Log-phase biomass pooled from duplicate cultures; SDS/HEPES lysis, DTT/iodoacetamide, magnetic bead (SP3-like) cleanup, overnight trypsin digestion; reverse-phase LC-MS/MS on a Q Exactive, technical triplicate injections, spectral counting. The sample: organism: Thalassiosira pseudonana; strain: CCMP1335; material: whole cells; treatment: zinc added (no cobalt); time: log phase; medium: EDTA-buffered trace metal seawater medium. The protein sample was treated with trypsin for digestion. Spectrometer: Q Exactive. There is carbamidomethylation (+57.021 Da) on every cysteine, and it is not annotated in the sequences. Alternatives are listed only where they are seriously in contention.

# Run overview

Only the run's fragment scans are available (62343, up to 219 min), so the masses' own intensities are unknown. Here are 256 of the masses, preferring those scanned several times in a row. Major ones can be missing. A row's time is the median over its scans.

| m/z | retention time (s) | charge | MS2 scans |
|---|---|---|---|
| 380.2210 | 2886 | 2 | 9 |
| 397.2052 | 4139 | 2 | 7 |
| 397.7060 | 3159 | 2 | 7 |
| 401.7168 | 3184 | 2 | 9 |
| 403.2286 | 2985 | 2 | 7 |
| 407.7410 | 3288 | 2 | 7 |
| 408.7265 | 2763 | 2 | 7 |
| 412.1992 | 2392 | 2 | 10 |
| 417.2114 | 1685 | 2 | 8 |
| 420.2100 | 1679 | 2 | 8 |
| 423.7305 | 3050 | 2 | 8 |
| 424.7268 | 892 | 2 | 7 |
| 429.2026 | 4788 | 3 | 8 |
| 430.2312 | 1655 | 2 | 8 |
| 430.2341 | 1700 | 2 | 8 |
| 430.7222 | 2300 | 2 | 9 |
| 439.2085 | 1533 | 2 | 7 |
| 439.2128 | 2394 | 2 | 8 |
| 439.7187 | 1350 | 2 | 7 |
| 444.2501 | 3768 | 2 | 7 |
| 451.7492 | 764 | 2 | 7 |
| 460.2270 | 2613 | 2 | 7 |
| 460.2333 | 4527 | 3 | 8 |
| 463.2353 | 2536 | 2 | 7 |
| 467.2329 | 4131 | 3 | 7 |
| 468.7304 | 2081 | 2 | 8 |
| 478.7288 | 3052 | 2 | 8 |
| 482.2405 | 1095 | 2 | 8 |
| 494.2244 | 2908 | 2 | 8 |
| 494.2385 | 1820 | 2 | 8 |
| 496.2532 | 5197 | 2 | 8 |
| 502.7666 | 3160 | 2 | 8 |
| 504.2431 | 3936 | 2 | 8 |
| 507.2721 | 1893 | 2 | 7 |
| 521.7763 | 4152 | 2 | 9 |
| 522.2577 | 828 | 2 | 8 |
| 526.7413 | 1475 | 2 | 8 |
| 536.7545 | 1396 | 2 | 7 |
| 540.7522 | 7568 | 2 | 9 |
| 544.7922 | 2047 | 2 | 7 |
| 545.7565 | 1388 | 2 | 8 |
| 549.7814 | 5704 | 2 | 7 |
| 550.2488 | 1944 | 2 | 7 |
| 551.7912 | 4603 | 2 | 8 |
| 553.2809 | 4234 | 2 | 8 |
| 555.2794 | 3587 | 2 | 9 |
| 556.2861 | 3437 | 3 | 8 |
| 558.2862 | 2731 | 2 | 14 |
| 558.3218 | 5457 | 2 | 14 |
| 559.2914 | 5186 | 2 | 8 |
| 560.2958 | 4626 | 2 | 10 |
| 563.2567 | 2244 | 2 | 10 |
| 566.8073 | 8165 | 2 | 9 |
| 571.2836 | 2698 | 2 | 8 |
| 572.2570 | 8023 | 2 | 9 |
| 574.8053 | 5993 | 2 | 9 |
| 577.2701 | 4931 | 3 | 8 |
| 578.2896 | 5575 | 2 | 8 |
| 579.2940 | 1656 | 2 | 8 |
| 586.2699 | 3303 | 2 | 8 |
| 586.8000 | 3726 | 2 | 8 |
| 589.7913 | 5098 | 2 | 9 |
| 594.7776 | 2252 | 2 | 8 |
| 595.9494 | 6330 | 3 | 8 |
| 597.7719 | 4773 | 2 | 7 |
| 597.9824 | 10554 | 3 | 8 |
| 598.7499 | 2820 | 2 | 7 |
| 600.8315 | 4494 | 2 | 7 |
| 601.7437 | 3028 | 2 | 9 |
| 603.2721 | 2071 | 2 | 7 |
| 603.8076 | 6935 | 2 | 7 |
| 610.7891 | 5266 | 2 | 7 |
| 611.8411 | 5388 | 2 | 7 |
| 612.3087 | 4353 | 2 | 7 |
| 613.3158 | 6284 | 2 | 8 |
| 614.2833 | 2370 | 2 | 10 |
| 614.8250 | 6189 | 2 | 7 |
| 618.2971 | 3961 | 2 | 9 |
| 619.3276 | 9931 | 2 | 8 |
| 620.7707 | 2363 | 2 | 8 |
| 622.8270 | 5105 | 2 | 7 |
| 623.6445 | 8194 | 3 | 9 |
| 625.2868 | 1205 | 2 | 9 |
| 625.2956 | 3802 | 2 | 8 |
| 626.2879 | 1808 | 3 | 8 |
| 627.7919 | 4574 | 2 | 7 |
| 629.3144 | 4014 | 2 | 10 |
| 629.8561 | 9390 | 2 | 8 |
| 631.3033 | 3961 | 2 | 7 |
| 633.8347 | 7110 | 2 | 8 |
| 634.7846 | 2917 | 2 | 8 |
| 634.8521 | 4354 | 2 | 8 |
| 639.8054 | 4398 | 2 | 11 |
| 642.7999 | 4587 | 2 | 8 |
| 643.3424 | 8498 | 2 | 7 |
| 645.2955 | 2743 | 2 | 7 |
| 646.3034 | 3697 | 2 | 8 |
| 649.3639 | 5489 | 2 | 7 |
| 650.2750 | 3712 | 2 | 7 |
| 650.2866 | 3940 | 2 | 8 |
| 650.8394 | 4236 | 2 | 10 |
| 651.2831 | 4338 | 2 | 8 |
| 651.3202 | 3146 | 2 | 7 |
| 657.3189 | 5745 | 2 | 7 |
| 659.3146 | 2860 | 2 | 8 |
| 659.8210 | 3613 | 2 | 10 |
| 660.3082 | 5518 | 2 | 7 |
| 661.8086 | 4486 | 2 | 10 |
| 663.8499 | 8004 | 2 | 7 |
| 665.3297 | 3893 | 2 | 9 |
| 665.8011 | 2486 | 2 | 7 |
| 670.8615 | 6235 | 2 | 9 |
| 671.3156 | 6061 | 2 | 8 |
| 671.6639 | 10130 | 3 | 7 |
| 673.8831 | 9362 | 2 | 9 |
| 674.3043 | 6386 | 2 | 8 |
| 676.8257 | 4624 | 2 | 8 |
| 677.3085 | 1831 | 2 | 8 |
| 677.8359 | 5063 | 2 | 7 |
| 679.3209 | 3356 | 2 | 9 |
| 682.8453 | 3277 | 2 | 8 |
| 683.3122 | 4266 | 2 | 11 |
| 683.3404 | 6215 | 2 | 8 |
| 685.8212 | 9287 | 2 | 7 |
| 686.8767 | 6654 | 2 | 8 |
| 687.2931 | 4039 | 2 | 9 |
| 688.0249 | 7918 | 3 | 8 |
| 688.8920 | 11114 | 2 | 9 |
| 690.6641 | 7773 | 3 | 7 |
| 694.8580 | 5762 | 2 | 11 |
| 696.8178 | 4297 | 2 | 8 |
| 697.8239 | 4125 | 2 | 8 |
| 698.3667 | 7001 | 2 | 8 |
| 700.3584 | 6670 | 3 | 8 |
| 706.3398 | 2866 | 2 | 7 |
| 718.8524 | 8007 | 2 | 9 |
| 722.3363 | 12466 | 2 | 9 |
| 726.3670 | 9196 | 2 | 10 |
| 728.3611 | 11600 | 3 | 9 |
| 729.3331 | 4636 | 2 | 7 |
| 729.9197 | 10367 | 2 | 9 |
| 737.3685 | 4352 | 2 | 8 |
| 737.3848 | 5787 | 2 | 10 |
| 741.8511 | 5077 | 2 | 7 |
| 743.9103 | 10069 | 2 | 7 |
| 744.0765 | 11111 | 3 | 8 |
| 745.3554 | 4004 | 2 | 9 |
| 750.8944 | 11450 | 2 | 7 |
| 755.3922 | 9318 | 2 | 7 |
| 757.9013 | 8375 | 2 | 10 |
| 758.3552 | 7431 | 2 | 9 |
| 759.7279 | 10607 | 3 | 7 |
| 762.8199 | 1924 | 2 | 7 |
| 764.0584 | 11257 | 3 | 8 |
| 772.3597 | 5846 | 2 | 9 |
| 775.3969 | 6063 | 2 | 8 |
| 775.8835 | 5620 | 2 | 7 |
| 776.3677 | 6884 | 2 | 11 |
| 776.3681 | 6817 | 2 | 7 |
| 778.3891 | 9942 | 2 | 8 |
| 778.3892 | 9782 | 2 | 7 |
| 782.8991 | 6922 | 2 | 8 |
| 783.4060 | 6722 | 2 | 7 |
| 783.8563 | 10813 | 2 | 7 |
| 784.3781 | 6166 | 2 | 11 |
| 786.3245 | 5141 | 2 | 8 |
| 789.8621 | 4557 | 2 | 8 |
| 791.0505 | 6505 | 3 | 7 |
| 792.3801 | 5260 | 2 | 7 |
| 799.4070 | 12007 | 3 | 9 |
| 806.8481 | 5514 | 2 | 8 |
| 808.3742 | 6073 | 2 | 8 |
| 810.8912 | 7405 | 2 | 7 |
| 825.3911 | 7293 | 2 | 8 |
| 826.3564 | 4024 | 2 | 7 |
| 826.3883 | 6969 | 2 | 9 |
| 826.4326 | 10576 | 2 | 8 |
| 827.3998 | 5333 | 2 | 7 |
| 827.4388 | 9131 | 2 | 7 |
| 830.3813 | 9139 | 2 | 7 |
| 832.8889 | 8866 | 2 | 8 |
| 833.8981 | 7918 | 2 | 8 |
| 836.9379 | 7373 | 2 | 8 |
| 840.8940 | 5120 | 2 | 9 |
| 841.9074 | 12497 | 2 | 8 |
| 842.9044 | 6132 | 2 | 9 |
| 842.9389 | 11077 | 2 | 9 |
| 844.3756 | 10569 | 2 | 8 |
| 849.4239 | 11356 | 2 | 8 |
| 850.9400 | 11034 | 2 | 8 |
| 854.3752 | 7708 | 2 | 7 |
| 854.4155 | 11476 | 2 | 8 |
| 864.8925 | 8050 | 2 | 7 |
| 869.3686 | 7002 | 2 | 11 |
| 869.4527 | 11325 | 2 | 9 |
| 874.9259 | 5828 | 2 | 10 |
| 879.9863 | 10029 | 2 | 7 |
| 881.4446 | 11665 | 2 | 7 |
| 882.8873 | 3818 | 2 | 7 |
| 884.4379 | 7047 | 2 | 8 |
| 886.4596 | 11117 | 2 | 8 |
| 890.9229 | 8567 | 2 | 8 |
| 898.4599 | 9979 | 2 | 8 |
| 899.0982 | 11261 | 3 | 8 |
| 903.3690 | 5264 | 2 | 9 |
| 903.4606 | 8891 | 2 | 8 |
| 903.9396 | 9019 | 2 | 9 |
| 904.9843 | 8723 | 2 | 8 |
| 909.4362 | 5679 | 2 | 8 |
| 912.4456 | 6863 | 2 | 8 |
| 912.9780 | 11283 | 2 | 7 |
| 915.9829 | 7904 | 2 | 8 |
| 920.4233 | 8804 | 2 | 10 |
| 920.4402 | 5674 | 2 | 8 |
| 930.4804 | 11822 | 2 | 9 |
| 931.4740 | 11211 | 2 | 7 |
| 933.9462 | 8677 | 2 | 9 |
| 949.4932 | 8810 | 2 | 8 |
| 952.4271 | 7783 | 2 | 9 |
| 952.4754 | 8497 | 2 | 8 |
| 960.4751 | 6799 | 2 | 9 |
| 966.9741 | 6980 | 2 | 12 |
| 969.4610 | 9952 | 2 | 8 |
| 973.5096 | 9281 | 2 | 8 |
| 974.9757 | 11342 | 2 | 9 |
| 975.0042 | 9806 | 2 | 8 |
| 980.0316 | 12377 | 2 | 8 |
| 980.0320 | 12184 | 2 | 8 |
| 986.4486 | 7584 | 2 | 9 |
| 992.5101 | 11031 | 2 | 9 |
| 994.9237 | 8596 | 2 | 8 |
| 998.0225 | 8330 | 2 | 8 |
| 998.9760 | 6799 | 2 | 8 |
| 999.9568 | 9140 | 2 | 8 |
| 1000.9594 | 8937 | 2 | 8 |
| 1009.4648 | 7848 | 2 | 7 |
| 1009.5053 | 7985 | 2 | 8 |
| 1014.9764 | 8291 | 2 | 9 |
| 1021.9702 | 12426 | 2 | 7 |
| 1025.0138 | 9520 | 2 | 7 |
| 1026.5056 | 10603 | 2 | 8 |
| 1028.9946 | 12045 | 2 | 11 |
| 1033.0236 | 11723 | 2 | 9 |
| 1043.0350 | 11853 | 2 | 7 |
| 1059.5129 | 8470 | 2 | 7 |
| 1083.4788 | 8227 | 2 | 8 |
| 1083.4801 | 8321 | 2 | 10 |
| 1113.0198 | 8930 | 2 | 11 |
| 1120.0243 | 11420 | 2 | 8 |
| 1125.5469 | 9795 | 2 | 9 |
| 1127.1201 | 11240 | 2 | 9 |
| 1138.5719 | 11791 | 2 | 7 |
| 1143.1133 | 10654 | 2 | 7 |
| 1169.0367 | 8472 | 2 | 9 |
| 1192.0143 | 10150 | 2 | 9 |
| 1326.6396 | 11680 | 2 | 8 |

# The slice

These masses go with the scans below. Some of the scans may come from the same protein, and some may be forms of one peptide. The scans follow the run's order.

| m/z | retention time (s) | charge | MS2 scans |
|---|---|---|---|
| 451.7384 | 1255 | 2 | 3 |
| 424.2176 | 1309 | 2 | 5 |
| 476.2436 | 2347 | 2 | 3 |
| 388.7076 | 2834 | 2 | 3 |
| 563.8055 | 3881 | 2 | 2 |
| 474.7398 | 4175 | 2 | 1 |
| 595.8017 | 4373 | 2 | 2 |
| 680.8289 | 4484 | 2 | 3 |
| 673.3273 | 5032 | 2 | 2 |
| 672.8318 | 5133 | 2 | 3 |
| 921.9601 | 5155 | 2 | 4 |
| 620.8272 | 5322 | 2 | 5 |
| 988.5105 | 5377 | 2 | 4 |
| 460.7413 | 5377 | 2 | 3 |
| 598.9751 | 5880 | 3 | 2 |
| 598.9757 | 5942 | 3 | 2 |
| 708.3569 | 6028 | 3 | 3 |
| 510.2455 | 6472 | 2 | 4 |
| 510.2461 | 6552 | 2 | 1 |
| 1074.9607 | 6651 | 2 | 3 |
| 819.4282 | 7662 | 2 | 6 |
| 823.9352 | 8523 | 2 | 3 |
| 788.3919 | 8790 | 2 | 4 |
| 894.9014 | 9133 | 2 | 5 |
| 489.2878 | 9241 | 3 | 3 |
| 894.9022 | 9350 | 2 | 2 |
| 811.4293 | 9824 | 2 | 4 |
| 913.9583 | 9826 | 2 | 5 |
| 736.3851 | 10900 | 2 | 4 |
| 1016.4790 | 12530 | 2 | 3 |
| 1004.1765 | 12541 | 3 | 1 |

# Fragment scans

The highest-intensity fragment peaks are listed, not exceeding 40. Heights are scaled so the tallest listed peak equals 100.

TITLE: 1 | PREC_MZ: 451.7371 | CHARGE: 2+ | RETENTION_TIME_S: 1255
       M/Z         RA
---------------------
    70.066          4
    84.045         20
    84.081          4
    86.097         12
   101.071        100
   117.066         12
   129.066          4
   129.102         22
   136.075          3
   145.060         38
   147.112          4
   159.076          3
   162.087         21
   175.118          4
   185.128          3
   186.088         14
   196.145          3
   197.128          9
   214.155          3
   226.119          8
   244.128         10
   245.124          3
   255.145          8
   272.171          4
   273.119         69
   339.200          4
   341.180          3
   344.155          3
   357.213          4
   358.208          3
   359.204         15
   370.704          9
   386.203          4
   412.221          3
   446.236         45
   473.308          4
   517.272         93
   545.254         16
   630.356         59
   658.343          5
Peaks accounted for: 175.12 is y1, 272.17 is y2, 359.20 is y3, 446.24 is y4, 517.27 is y5, 630.36 is y6, 145.06 is b2, 273.12 is b3, 386.20 is b4, 255.15 is y2-NH3, 370.70 is y7-H2O 2+, 117.07 is a2, 245.12 is a3, 358.21 is a4, 159.08 is internal AS, 185.13 is internal IA, 186.09 is internal GQ, 70.07 is imm(P), 84.05 is imm(Q-NH3), 86.10 is imm(L/I), 101.07 is imm(Q)
First choice: SGQIASSPR
Confidence in the match: high, 99%

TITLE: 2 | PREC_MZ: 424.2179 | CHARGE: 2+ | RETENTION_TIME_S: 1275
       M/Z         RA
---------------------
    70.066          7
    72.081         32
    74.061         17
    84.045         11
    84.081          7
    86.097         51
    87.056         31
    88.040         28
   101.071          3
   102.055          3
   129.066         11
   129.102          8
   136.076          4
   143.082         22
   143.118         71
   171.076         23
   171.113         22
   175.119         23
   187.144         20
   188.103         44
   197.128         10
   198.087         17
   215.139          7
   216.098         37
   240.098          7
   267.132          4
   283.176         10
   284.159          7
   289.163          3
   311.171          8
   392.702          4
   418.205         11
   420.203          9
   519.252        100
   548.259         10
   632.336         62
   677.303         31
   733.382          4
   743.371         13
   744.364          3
Peaks accounted for: 175.12 is y1, 418.21 is y3, 519.25 is y4, 632.34 is y5, 733.38 is y6, 216.10 is b2, 198.09 is b2-H2O, 311.17 is b3-H2O, 87.06 is a1, 188.10 is a2, 187.14 is internal TI-CO, 197.13 is internal TI-H2O, 215.14 is internal TI, 74.06 is imm(T), 84.05 is imm(E-H2O), 86.10 is imm(L/I), 102.06 is imm(E)
First choice: NTITNER
Confidence in the match: high, 99%

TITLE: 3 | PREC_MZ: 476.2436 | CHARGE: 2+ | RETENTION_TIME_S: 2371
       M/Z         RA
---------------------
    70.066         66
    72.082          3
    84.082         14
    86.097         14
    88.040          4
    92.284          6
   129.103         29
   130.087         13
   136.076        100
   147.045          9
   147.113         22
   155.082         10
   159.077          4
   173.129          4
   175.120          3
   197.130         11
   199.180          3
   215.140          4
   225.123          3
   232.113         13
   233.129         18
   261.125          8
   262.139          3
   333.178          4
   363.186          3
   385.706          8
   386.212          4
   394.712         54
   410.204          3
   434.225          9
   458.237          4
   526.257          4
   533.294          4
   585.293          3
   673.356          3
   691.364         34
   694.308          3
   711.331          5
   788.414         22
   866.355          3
Peaks accounted for: 147.11 is y1, 262.14 is y2, 333.18 is y3, 434.23 is y4, 533.29 is y5, 691.36 is y7, 788.41 is y8, 394.71 is y8 2+, 261.13 is b2, 129.10 is y1-H2O, 130.09 is y1-NH3, 673.36 is y7-H2O, 385.71 is y8-H2O 2+, 233.13 is a2, 155.08 is internal PG, 159.08 is internal GT, 70.07 is imm(P), 72.08 is imm(V), 84.08 is imm(K-NH3), 88.04 is imm(D), 136.08 is imm(Y)
First choice: YPGTVTADK
Confidence in the match: high, 99%

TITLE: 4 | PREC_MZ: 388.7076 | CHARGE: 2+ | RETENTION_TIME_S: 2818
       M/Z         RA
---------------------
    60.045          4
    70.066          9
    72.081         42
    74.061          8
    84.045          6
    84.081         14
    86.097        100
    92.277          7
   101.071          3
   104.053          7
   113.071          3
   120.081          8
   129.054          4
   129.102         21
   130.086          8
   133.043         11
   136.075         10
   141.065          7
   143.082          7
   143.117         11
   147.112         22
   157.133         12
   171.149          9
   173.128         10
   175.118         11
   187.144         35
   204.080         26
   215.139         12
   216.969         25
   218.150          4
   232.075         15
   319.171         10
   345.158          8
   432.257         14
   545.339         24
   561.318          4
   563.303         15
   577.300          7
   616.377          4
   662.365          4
Peaks accounted for: 175.12 is y1, 319.17 is y3, 432.26 is y4, 545.34 is y5, 616.38 is y6, 232.08 is b2, 345.16 is b3, 133.04 is a1, 204.08 is a2, 60.05 is imm(S), 86.10 is imm(L/I)
First choice: CALISGR
Confidence in the match: high, 99%

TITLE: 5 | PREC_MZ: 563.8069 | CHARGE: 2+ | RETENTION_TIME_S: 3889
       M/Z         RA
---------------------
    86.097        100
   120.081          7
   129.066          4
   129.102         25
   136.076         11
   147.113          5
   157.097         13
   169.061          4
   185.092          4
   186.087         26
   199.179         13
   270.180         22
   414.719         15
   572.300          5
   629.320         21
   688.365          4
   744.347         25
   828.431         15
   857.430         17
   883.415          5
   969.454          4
Peaks accounted for: 147.11 is y1, 572.30 is y6, 629.32 is y7, 744.35 is y8, 857.43 is y9, 157.10 is b2, 270.18 is b3, 129.10 is a2, 86.10 is imm(L/I)
First choice: GVILDGPP[+15.9949]GTGK
Confidence in the match: medium, 70%
Runners-up: anything else (very low, 30%)

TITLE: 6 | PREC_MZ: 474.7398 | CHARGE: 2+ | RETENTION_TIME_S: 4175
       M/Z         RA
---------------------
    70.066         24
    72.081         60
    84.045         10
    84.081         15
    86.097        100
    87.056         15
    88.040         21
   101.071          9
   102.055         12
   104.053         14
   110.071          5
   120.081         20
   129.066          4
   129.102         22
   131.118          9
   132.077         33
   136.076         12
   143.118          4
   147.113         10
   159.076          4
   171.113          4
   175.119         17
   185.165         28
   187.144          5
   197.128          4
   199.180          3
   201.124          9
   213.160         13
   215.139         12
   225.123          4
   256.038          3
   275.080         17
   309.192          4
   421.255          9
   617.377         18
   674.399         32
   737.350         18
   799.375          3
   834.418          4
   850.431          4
Peaks accounted for: 175.12 is y1, 421.26 is y3, 617.38 is y5, 309.19 is y5 2+, 674.40 is y6, 275.08 is b2, 87.06 is a1, 70.07 is imm(P), 72.08 is imm(V), 120.08 is imm(F)
First choice: NCGPVFVR
Confidence in the match: high, 99%

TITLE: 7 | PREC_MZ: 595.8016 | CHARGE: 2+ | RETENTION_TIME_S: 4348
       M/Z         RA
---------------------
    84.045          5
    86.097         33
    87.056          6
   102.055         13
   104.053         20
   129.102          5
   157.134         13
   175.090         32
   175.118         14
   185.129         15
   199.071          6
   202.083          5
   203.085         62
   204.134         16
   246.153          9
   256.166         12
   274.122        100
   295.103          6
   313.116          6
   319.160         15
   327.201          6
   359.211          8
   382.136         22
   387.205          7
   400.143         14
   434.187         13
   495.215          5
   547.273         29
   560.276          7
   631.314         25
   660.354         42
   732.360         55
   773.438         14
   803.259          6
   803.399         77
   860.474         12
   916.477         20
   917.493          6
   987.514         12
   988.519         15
Peaks accounted for: 204.13 is y2, 319.16 is y3, 434.19 is y4, 547.27 is y5, 660.35 is y6, 773.44 is y7, 860.47 is y8, 129.10 is y1-H2O, 199.07 is b2-H2O, 313.12 is b3-H2O, 400.14 is b4-H2O, 102.06 is a1, 84.05 is imm(E-H2O), 86.10 is imm(L/I), 87.06 is imm(N)
First choice: ESNSLIIDDGK
Confidence in the match: fairly high, 90%
Runners-up: MAALATAANEAR selected as M+1 (very low, 5%)
More than one peptide fits the precursor and some of the fragments.

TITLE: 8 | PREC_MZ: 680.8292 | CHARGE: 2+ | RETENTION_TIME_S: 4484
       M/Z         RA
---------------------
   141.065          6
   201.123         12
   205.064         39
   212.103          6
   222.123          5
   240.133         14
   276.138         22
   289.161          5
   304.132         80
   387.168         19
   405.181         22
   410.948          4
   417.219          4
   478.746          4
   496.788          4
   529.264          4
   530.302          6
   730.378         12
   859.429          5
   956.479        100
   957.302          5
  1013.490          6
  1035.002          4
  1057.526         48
Peaks accounted for: 417.22 is y4, 530.30 is y5, 730.38 is y7, 859.43 is y8, 956.48 is y9, 478.75 is y9 2+, 1057.53 is y10, 529.26 is y10 2+, 205.06 is b2, 304.13 is b3, 405.18 is b4, 141.07 is b2-CH4SO, 240.13 is b3-CH4SO, 387.17 is b4-H2O, 276.14 is a3, 201.12 is internal VT
First choice: M[+15.9949]GVTPEAELANGR
Confidence in the match: high, 99%

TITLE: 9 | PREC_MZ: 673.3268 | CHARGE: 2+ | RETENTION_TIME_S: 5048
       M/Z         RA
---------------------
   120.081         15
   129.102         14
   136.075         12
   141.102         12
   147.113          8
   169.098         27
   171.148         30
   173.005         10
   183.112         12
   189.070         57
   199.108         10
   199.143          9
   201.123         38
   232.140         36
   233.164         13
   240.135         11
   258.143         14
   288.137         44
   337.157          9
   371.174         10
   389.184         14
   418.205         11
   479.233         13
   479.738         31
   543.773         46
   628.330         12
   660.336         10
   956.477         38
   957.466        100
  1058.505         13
Peaks accounted for: 232.14 is y2, 418.21 is y4, 660.34 is y6, 957.47 is y9, 479.23 is y9 2+, 1058.51 is y10, 189.07 is b2, 288.14 is b3, 389.18 is b4, 371.17 is b4-H2O, 183.11 is internal VT-H2O, 199.11 is internal TP, 201.12 is internal VT, 240.14 is internal GVT-H2O, 258.14 is internal GVT
First choice: MGVTPEAELAN[+0.9840]GR
Confidence in the match: high, 99%

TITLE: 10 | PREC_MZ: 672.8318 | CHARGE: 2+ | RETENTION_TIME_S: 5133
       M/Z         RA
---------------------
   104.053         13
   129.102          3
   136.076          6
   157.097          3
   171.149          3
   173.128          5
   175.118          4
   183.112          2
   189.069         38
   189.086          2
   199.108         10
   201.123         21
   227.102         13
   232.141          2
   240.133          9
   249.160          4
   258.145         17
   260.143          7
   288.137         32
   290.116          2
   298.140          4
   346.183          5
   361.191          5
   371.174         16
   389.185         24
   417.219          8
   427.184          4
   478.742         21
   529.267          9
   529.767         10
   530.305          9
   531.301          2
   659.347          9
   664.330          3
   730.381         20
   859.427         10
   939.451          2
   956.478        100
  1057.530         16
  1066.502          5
Compared with scan 9, this peptide measures about 0.99 Da lighter. The peaks in common include scan 9's b2, b3, b4 and y2. Moved by the same mass, divided by the ion's charge: that scan's y4 to 417.22, y6 to 659.35, y9 to 956.48, y9 2+ to 478.74, y10 to 1057.53.
Peaks accounted for: 175.12 is y1, 232.14 is y2, 346.18 is y3, 417.22 is y4, 530.31 is y5, 659.35 is y6, 730.38 is y7, 859.43 is y8, 956.48 is y9, 478.74 is y9 2+, 1057.53 is y10, 529.27 is y10 2+, 189.07 is b2, 288.14 is b3, 389.19 is b4, 939.45 is y9-NH3, 371.17 is b4-H2O, 260.14 is a3, 361.19 is a4, 129.10 is internal GV-CO, 157.10 is internal GV, 173.13 is internal VT-CO, 183.11 is internal VT-H2O, 199.11 is internal TP, 201.12 is internal VT, 227.10 is internal PE, 240.13 is internal GVT-H2O, 258.15 is internal GVT, 298.14 is internal PEA, 427.18 is internal PEAE, 104.05 is imm(M), 529.77 is y10 2+ iso1
First choice: MGVTPEAELANGR
Confidence in the match: high, 99%

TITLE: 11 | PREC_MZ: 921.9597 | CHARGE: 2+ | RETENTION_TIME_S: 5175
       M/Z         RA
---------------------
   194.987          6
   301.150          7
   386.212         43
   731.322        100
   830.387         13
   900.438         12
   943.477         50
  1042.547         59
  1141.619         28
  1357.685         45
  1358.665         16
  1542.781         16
Peaks accounted for: 386.21 is y3, 731.32 is y7, 830.39 is y8, 943.48 is y9, 1042.55 is y10, 1141.62 is y11, 1357.69 is y13, 1542.78 is y15, 301.15 is b4, 900.44 is b10
First choice: AASAGQSEVVLVGCGAPNR
Confidence in the match: fairly high, 90%

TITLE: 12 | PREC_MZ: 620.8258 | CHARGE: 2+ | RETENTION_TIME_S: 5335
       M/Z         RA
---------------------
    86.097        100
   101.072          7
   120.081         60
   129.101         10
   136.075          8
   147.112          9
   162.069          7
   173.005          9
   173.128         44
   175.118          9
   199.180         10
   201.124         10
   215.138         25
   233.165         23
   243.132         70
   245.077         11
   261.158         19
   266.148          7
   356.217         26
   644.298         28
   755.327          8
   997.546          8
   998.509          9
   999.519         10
Peaks accounted for: no assignments
First choice: no reliable match

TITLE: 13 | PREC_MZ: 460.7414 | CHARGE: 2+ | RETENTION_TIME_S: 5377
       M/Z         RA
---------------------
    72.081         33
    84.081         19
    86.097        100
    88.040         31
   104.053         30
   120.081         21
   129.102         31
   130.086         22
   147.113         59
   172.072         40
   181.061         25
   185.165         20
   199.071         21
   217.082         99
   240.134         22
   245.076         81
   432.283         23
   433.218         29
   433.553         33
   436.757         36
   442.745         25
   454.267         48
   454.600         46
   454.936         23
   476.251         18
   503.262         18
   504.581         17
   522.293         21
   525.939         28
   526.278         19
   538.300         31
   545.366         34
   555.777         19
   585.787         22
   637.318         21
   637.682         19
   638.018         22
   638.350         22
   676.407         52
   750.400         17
Peaks accounted for: 147.11 is y1, 432.28 is y4, 545.37 is y5, 676.41 is y6, 245.08 is b2, 129.10 is y1-H2O, 130.09 is y1-NH3, 88.04 is a1, 217.08 is a2, 84.08 is imm(K-NH3), 86.10 is imm(L/I), 104.05 is imm(M)
First choice: DEMLATLK
Confidence in the match: high, 99%

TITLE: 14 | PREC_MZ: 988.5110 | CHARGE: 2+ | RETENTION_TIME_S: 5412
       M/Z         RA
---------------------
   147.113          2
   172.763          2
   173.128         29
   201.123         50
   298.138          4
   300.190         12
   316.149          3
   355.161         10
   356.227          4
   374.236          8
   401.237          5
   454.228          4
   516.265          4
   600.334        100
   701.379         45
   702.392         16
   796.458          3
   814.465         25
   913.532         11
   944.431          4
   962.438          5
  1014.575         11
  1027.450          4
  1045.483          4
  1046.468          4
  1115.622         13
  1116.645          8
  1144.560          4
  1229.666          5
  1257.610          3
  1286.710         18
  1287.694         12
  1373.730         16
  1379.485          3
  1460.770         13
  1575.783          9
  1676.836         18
Peaks accounted for: 147.11 is y1, 374.24 is y3, 600.33 is y5, 701.38 is y6, 814.47 is y7, 913.53 is y8, 1014.58 is y9, 1115.62 is y10, 1229.67 is y11, 1373.73 is y13, 1460.77 is y14, 1575.78 is y15, 1676.84 is y16, 201.12 is b2, 300.19 is b3, 401.24 is b4, 516.27 is b5, 962.44 is b10, 356.23 is y3-H2O, 796.46 is y7-H2O, 944.43 is b10-H2O, 1045.48 is b11-H2O, 1046.47 is b11-NH3, 173.13 is a2, 298.14 is internal VTD-H2O, 316.15 is internal VTD, 355.16 is internal PEQ, 454.23 is internal PEQV
First choice: TVVTDSSGNTTVLTPEQVK
Confidence in the match: high, 99%

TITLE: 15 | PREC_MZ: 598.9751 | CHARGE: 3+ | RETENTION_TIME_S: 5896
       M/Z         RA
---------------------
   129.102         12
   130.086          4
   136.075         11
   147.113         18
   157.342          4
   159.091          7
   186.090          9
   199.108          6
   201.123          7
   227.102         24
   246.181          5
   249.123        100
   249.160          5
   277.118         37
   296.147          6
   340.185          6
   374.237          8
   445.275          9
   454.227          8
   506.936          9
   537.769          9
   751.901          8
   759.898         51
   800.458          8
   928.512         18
Peaks accounted for: 147.11 is y1, 246.18 is y2, 374.24 is y4, 445.28 is y5, 800.46 is y9, 928.51 is y11, 759.90 is y16 2+, 506.94 is y16 3+, 277.12 is b2, 129.10 is y1-H2O, 130.09 is y1-NH3, 249.12 is a2, 199.11 is internal EP-CO, 227.10 is internal EP, 340.19 is internal PEI, 454.23 is internal PEIN
First choice: FEPEINHGANAGLAGAVK
Confidence in the match: fairly high, 90%

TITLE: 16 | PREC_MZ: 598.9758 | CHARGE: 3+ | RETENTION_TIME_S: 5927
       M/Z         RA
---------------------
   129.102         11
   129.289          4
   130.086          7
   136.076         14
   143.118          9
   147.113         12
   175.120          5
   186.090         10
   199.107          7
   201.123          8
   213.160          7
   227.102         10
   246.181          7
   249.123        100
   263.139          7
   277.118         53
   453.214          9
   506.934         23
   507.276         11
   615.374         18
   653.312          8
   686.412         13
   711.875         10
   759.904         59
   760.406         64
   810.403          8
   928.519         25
Same precursor as scan 15. The peaks in common include that scan's b2, y1, y2, y11, y16 2+ and y16 3+.
Peaks accounted for: 147.11 is y1, 246.18 is y2, 686.41 is y8, 928.52 is y11, 759.90 is y16 2+, 506.93 is y16 3+, 277.12 is b2, 129.10 is y1-H2O, 130.09 is y1-NH3, 249.12 is a2, 199.11 is internal EP-CO, 227.10 is internal EP, 760.41 is y16 2+ iso1
First choice: FEPEINHGANAGLAGAVK
Confidence in the match: fairly high, 90%

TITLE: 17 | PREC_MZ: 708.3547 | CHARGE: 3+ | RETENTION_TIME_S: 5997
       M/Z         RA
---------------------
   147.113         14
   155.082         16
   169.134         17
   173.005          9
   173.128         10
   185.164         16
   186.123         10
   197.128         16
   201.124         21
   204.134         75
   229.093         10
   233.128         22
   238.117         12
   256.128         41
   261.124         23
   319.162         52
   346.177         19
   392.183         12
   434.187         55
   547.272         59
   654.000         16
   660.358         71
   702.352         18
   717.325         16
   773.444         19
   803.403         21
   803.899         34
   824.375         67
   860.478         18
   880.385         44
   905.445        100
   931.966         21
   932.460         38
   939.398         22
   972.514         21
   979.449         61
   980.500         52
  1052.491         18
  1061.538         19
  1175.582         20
Relative to scan 7, the neutral mass is about 932.45 Da heavier. Recurring here: scan 7's y2, y3, y4, y5, y6, y7 and y8.
Peaks accounted for: 147.11 is y1, 204.13 is y2, 319.16 is y3, 434.19 is y4, 547.27 is y5, 660.36 is y6, 773.44 is y7, 860.48 is y8, 1061.54 is y10, 803.40 is y15 2+, 931.97 is y18 2+, 980.50 is y19 2+, 654.00 is y19 3+, 261.12 is b2, 186.12 is y2-H2O, 233.13 is a2, 702.35 is precursor-H2O 3+, 155.08 is internal PG, 173.13 is internal TV-CO, 201.12 is internal TV, 238.12 is internal PGT-H2O, 256.13 is internal PGT, 803.90 is y15 2+ iso1, 932.46 is y18 2+ iso1
First choice: YPGTVTADKESNSLIIDDGK
Confidence in the match: high, 99%

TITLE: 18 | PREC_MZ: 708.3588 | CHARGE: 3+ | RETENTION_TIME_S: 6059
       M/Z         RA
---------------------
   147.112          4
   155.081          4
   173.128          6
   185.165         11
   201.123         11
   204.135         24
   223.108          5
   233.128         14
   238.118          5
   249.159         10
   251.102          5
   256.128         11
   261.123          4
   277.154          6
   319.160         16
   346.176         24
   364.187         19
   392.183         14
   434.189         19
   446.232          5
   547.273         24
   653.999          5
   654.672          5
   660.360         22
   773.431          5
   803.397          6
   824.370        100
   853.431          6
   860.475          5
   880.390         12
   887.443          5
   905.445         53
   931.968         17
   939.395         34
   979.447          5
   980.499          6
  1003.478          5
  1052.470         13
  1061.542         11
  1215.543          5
The same precursor as scan 17. The peaks in common include scan 17's y6, y7, y8, y10, y15 2+, y18 2+, y19 2+ and y19 3+.
Peaks accounted for: 147.11 is y1, 204.14 is y2, 319.16 is y3, 434.19 is y4, 547.27 is y5, 660.36 is y6, 773.43 is y7, 860.48 is y8, 1061.54 is y10, 803.40 is y15 2+, 931.97 is y18 2+, 980.50 is y19 2+, 654.00 is y19 3+, 261.12 is b2, 233.13 is a2, 238.12 is internal PGT-H2O, 256.13 is internal PGT
First choice: YPGTVTADKESNSLIIDDGK
Confidence in the match: fairly high, 90%

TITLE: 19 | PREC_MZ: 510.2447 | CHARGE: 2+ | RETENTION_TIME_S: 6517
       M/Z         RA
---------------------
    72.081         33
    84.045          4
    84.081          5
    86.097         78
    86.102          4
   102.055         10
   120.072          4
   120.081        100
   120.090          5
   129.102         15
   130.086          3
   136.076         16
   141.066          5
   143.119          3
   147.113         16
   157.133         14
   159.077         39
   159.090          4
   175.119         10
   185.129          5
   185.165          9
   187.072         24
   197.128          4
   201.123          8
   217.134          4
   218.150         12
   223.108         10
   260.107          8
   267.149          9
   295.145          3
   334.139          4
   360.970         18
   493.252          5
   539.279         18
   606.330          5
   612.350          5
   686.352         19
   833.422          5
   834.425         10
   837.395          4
Peaks accounted for: 147.11 is y1, 218.15 is y2, 539.28 is y5, 686.35 is y6, 833.42 is y7, 187.07 is b2, 334.14 is b3, 129.10 is y1-H2O, 130.09 is y1-NH3, 201.12 is y2-NH3, 159.08 is a2, 267.15 is internal FF-CO, 295.15 is internal FF, 84.08 is imm(K-NH3), 120.08 is imm(F), 136.08 is imm(Y)
First choice: DAFFASYAK
Confidence in the match: high, 99%

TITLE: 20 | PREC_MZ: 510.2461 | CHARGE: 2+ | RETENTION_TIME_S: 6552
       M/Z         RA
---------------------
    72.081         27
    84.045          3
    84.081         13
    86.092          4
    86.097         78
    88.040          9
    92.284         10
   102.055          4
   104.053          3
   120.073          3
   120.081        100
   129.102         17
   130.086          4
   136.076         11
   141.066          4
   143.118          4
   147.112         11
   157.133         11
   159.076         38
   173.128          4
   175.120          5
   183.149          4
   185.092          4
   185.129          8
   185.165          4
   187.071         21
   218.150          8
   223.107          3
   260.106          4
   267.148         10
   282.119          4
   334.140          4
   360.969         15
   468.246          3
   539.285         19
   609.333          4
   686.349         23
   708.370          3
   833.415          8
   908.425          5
Same precursor as scan 19. Shared peaks include that scan's b2, b3, y1, y2, y5, y6 and y7.
Peaks accounted for: 147.11 is y1, 218.15 is y2, 468.25 is y4, 539.29 is y5, 686.35 is y6, 833.42 is y7, 187.07 is b2, 334.14 is b3, 129.10 is y1-H2O, 130.09 is y1-NH3, 88.04 is a1, 159.08 is a2, 84.08 is imm(K-NH3), 120.08 is imm(F), 136.08 is imm(Y)
First choice: DAFFASYAK
Confidence in the match: high, 99%

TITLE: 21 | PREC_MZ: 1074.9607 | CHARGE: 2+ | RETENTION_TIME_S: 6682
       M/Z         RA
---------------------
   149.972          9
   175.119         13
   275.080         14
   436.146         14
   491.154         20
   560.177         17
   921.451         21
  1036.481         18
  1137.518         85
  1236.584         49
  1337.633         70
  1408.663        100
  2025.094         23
Peaks accounted for: 175.12 is y1, 921.45 is y8, 1137.52 is y10, 1236.58 is y11, 1337.63 is y12, 1408.66 is y13, 275.08 is b3, 491.15 is b5, 560.18 is b6-H2O
First choice: CGGTDSYATVTDANGEEVFR
Confidence in the match: fairly high, 90%

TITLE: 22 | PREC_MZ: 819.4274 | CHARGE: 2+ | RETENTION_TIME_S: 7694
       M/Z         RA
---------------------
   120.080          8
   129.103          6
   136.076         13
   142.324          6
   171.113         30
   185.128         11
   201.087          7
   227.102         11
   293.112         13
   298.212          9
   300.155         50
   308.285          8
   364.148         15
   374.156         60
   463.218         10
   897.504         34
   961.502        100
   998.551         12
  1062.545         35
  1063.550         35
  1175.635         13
Peaks accounted for: 961.50 is y8, 1062.55 is y9, 1175.64 is y10, 171.11 is b2, 300.16 is b3, 463.22 is b4, 129.10 is y1-H2O, 897.50 is y8-CH4SO, 998.55 is y9-CH4SO, 201.09 is internal AE, 293.11 is internal EY, 364.15 is internal AEY, 136.08 is imm(Y), 1063.55 is y9 iso1
First choice: VAEYLTPTLM[+15.9949]DQLK
Confidence in the match: fairly high, 90%

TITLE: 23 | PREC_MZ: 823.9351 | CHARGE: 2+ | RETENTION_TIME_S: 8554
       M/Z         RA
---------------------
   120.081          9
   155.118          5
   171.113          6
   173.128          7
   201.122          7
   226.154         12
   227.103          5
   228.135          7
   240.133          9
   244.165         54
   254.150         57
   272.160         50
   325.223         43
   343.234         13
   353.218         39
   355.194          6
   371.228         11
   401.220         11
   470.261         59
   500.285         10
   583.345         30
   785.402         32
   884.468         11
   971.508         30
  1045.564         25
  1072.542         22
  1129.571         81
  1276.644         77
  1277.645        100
Peaks accounted for: 244.17 is y2, 470.26 is y4, 583.35 is y5, 785.40 is y7, 884.47 is y8, 971.51 is y9, 1072.54 is y10, 1129.57 is y11, 1276.64 is y12, 171.11 is b2, 272.16 is b3, 371.23 is b4, 226.15 is y2-H2O, 355.19 is y3-H2O, 254.15 is b3-H2O, 353.22 is b4-H2O, 500.29 is b5-H2O, 343.23 is a4, 173.13 is internal TV-CO, 201.12 is internal TV, 227.10 is internal PE, 120.08 is imm(F), 1277.65 is y12 iso1
First choice: LGTVFGTSVSDLPEPK
Confidence in the match: high, 99%

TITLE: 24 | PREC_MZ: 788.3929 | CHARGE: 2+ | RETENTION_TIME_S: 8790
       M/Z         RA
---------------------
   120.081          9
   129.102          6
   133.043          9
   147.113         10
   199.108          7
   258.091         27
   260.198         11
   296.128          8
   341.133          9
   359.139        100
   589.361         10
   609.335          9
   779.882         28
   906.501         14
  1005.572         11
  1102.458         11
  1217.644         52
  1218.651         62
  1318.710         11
Peaks accounted for: 147.11 is y1, 260.20 is y2, 589.36 is y5, 906.50 is y8, 1005.57 is y9, 1217.64 is y11, 609.34 is y11 2+, 1318.71 is y12, 258.09 is b2, 359.14 is b3, 1102.46 is b10, 129.10 is y1-H2O, 341.13 is b3-H2O, 133.04 is a1, 779.88 is precursor-NH3 2+, 199.11 is internal PT, 1218.65 is y11 iso1
First choice: CPTPDVSMVDLTIK
Confidence in the match: high, 99%

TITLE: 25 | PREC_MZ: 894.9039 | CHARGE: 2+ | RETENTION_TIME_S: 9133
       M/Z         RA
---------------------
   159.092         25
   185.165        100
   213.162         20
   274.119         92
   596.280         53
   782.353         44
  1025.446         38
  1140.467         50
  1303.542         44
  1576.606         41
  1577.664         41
Peaks accounted for: 596.28 is y5, 782.35 is y6, 1025.45 is y8, 1140.47 is y9, 1303.54 is y10, 213.16 is b2, 185.17 is a2, 274.12 is internal SW, 159.09 is imm(W)
First choice: VISWYDNEWGYSNR
Confidence in the match: fairly high, 90%

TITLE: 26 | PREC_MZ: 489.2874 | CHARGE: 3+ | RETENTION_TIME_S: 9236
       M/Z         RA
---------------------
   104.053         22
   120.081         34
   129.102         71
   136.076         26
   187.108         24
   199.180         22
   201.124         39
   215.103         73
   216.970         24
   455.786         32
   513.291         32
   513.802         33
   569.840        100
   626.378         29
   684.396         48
Peaks accounted for: 455.79 is y8 2+, 513.29 is y9 2+, 569.84 is y10 2+, 626.38 is y11 2+, 215.10 is b2, 187.11 is a2
First choice: VDILDQALLRPGR
Confidence in the match: fairly high, 90%

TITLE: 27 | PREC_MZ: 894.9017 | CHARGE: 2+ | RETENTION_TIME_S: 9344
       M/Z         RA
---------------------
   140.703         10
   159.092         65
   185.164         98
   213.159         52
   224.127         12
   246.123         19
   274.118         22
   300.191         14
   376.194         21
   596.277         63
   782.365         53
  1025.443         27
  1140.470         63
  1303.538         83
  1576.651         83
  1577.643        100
The same precursor as scan 25, but 4 min later. The peaks in common include that scan's b2, y5, y6, y8, y9 and y10.
Peaks accounted for: 376.19 is y3, 596.28 is y5, 782.37 is y6, 1025.44 is y8, 1140.47 is y9, 1303.54 is y10, 1576.65 is y12, 213.16 is b2, 300.19 is b3, 185.16 is a2, 246.12 is internal SW-CO, 274.12 is internal SW, 159.09 is imm(W), 1577.64 is y12 iso1
First choice: VISWYDNEWGYSNR
Confidence in the match: high, 99%

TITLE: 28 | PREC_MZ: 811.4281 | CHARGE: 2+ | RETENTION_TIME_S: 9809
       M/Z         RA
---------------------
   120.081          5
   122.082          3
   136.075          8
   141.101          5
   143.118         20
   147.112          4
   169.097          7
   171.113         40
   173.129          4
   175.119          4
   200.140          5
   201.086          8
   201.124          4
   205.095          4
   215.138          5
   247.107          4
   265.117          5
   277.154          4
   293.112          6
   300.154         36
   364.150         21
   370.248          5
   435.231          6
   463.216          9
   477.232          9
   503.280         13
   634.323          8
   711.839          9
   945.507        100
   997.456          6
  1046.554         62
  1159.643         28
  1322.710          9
Against scan 22, the neutral mass is about 16.00 Da lighter. Recurring here: scan 22's b2, b3 and b4. Shifted by that mass: that scan's y8 to 945.51, y9 to 1046.55, y10 to 1159.64.
Peaks accounted for: 147.11 is y1, 503.28 is y4, 634.32 is y5, 945.51 is y8, 1046.55 is y9, 1159.64 is y10, 1322.71 is y11, 171.11 is b2, 300.15 is b3, 463.22 is b4, 370.25 is y3-H2O, 143.12 is a2, 201.09 is internal AE, 215.14 is internal LT, 265.12 is internal EY-CO, 277.15 is internal YL, 293.11 is internal EY, 364.15 is internal AEY, 477.23 is internal AEYL, 136.08 is imm(Y)
First choice: VAEYLTPTLMDQLK
Confidence in the match: high, 99%

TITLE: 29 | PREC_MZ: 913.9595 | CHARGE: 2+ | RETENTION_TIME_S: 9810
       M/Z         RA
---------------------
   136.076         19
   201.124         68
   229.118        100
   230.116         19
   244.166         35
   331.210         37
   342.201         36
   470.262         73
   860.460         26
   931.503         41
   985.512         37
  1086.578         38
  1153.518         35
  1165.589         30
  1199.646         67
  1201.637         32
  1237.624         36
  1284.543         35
Peaks accounted for: 244.17 is y2, 470.26 is y4, 985.51 is y9, 1086.58 is y10, 1199.65 is y11, 136.08 is imm(Y)
First choice: YSTQFLTSVTDLPEPK selected as M+1
Confidence in the match: low, 55%
Runners-up: YSTQ[+0.9840]FLTSVTDLPEPK (very low, 35%)
Deamidation and a 13C precursor both add about 1 Da.

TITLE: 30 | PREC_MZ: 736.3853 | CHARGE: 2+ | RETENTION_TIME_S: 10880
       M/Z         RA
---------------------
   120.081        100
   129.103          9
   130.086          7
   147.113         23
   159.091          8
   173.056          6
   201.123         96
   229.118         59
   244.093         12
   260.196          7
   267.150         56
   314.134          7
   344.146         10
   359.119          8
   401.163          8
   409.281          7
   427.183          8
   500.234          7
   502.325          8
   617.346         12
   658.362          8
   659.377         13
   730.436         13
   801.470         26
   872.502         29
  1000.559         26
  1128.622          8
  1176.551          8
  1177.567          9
Peaks accounted for: 147.11 is y1, 260.20 is y2, 502.33 is y4, 617.35 is y5, 730.44 is y6, 801.47 is y7, 872.50 is y8, 1000.56 is y9, 1128.62 is y11, 229.12 is b2, 344.15 is b3, 401.16 is b4, 129.10 is y1-H2O, 130.09 is y1-NH3, 201.12 is a2, 173.06 is internal DG, 244.09 is internal DGA
First choice: DLDGAQAAIDEIIK
Confidence in the match: high, 99%

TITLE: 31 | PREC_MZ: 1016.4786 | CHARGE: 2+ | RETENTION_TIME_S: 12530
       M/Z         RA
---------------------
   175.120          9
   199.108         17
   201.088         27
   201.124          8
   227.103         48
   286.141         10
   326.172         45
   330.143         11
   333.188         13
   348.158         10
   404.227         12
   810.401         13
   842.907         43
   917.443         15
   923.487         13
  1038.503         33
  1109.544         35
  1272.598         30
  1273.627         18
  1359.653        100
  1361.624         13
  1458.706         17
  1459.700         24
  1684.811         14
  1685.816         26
Peaks accounted for: 175.12 is y1, 333.19 is y3, 404.23 is y4, 810.40 is y7, 923.49 is y8, 1038.50 is y9, 1109.54 is y10, 1272.60 is y11, 1359.65 is y12, 1458.71 is y13, 1684.81 is y15, 842.91 is y15 2+, 201.09 is b2, 348.16 is b3, 330.14 is b3-H2O, 199.11 is internal PE-CO, 227.10 is internal PE, 326.17 is internal PEV, 1459.70 is y13 iso1, 1685.82 is y15 iso1
First choice: EAFPEVSYADIFQMASAR
Confidence in the match: high, 99%

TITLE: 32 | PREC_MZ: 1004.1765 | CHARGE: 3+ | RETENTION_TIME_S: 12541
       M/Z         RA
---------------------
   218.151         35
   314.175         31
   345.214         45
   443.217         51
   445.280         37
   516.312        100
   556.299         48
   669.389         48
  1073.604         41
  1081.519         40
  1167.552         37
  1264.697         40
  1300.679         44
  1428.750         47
Peaks accounted for: 218.15 is y2, 445.28 is y4, 516.31 is y5, 1300.68 is y12, 1428.75 is y14, 314.18 is b3, 443.22 is b4, 556.30 is b5, 669.39 is b6
First choice: LAEELIYGEDFVTTGASNDIQQVANIAK selected as M+1
Confidence in the match: fairly high, 90%

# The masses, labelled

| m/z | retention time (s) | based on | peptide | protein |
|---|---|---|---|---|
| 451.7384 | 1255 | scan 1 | SGQIASSPR | psaC |
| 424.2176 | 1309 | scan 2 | NTITNER | Tp-RedCAP (A0ABF7PQ86) |
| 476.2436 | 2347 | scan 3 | YPGTVTADK | GAPD4 |
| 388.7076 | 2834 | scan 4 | CALISGR | Gfo/Idh/MocA-like oxidoreductase N-terminal domain-containing protein (B8C8L9) |
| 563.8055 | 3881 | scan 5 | GVILDGPP[+15.9949]GTGK (uncertain) | ftsH, if the peptide is right |
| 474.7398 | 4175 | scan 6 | NCGPVFVR | ApxS |
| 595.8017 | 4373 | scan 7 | ESNSLIIDDGK | GAPD4 |
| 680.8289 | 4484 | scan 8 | M[+15.9949]GVTPEAELANGR | Tp-RedCAP (A0ABF7PQ86) |
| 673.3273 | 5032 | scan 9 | MGVTPEAELAN[+0.9840]GR | Tp-RedCAP (A0ABF7PQ86) |
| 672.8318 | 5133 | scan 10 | MGVTPEAELANGR | Tp-RedCAP (A0ABF7PQ86) |
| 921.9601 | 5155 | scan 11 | AASAGQSEVVLVGCGAPNR | Gfo/Idh/MocA-like oxidoreductase N-terminal domain-containing protein (B8C8L9) |
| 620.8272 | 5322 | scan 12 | unknown | - |
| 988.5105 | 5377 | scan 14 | TVVTDSSGNTTVLTPEQVK | psbV |
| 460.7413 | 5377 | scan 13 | DEMLATLK | GAPD4 |
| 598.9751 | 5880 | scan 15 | FEPEINHGANAGLAGAVK | ApxS |
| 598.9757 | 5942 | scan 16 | FEPEINHGANAGLAGAVK | ApxS |
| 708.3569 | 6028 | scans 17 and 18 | YPGTVTADKESNSLIIDDGK | GAPD4 |
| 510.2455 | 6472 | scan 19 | DAFFASYAK | ApxS |
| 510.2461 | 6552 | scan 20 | DAFFASYAK | ApxS |
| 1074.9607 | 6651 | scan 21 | CGGTDSYATVTDANGEEVFR | Gfo/Idh/MocA-like oxidoreductase N-terminal domain-containing protein (B8C8L9) |
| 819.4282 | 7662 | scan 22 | VAEYLTPTLM[+15.9949]DQLK | Gfo/Idh/MocA-like oxidoreductase N-terminal domain-containing protein (B8C8L9) |
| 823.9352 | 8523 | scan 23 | LGTVFGTSVSDLPEPK | Gfo/Idh/MocA-like oxidoreductase N-terminal domain-containing protein (B8C8L9) |
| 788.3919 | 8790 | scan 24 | CPTPDVSMVDLTIK | GAPD4 |
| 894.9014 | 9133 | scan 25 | VISWYDNEWGYSNR | GAPD4 |
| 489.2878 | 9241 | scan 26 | VDILDQALLRPGR | ftsH |
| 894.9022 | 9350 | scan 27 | VISWYDNEWGYSNR | GAPD4 |
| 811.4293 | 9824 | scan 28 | VAEYLTPTLMDQLK | Gfo/Idh/MocA-like oxidoreductase N-terminal domain-containing protein (B8C8L9) |
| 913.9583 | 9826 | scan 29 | YSTQFLTSVTDLPEPK selected as M+1 (uncertain) | a variant or close relative of Gfo/Idh/MocA-like oxidoreductase N-terminal domain-containing protein (B8C8L9) |
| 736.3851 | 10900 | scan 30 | DLDGAQAAIDEIIK | ApxS |
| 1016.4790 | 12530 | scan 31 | EAFPEVSYADIFQMASAR | ApxS |
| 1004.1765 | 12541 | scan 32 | LAEELIYGEDFVTTGASNDIQQVANIAK selected as M+1 | ftsH |

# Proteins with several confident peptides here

- Scans 2, 8, 9 and 10: 2 peptides of Tp-RedCAP (A0ABF7PQ86, Thalassiosira pseudonana). These scans cover residues 77-83 and 140-152 of its 185 residues.
- Scans 3, 7, 13, 17, 18, 24, 25 and 27: 6 peptides of Glyceraldehyde-3-phosphate dehydrogenase (GAPD4, B8C303, Thalassiosira pseudonana). These scans cover residues 56-75, 243-256, 264-271 and 318-331 of its 344 residues.
- Scans 4, 11, 21, 22, 23, 28 and 29: 6 peptides of Gfo/Idh/MocA-like oxidoreductase N-terminal domain-containing protein (THAPSDRAFT_269459, B8C8L9, Thalassiosira pseudonana) or of its close relatives.
- Scans 6, 15, 16, 19, 20, 30 and 31: 5 peptides of Ascorbate peroxidase (ApxS, B8C590, Thalassiosira pseudonana). These scans cover residues 8-21, 24-31, 60-77, 84-101 and 276-284 of its 297 residues.
- Scans 26 and 32: 2 peptides of Metalloprotease (ftsH, B8BVM2, Thalassiosira pseudonana). These scans cover residues 278-290 and 458-485 of its 581 residues. Scan 5 may belong here too.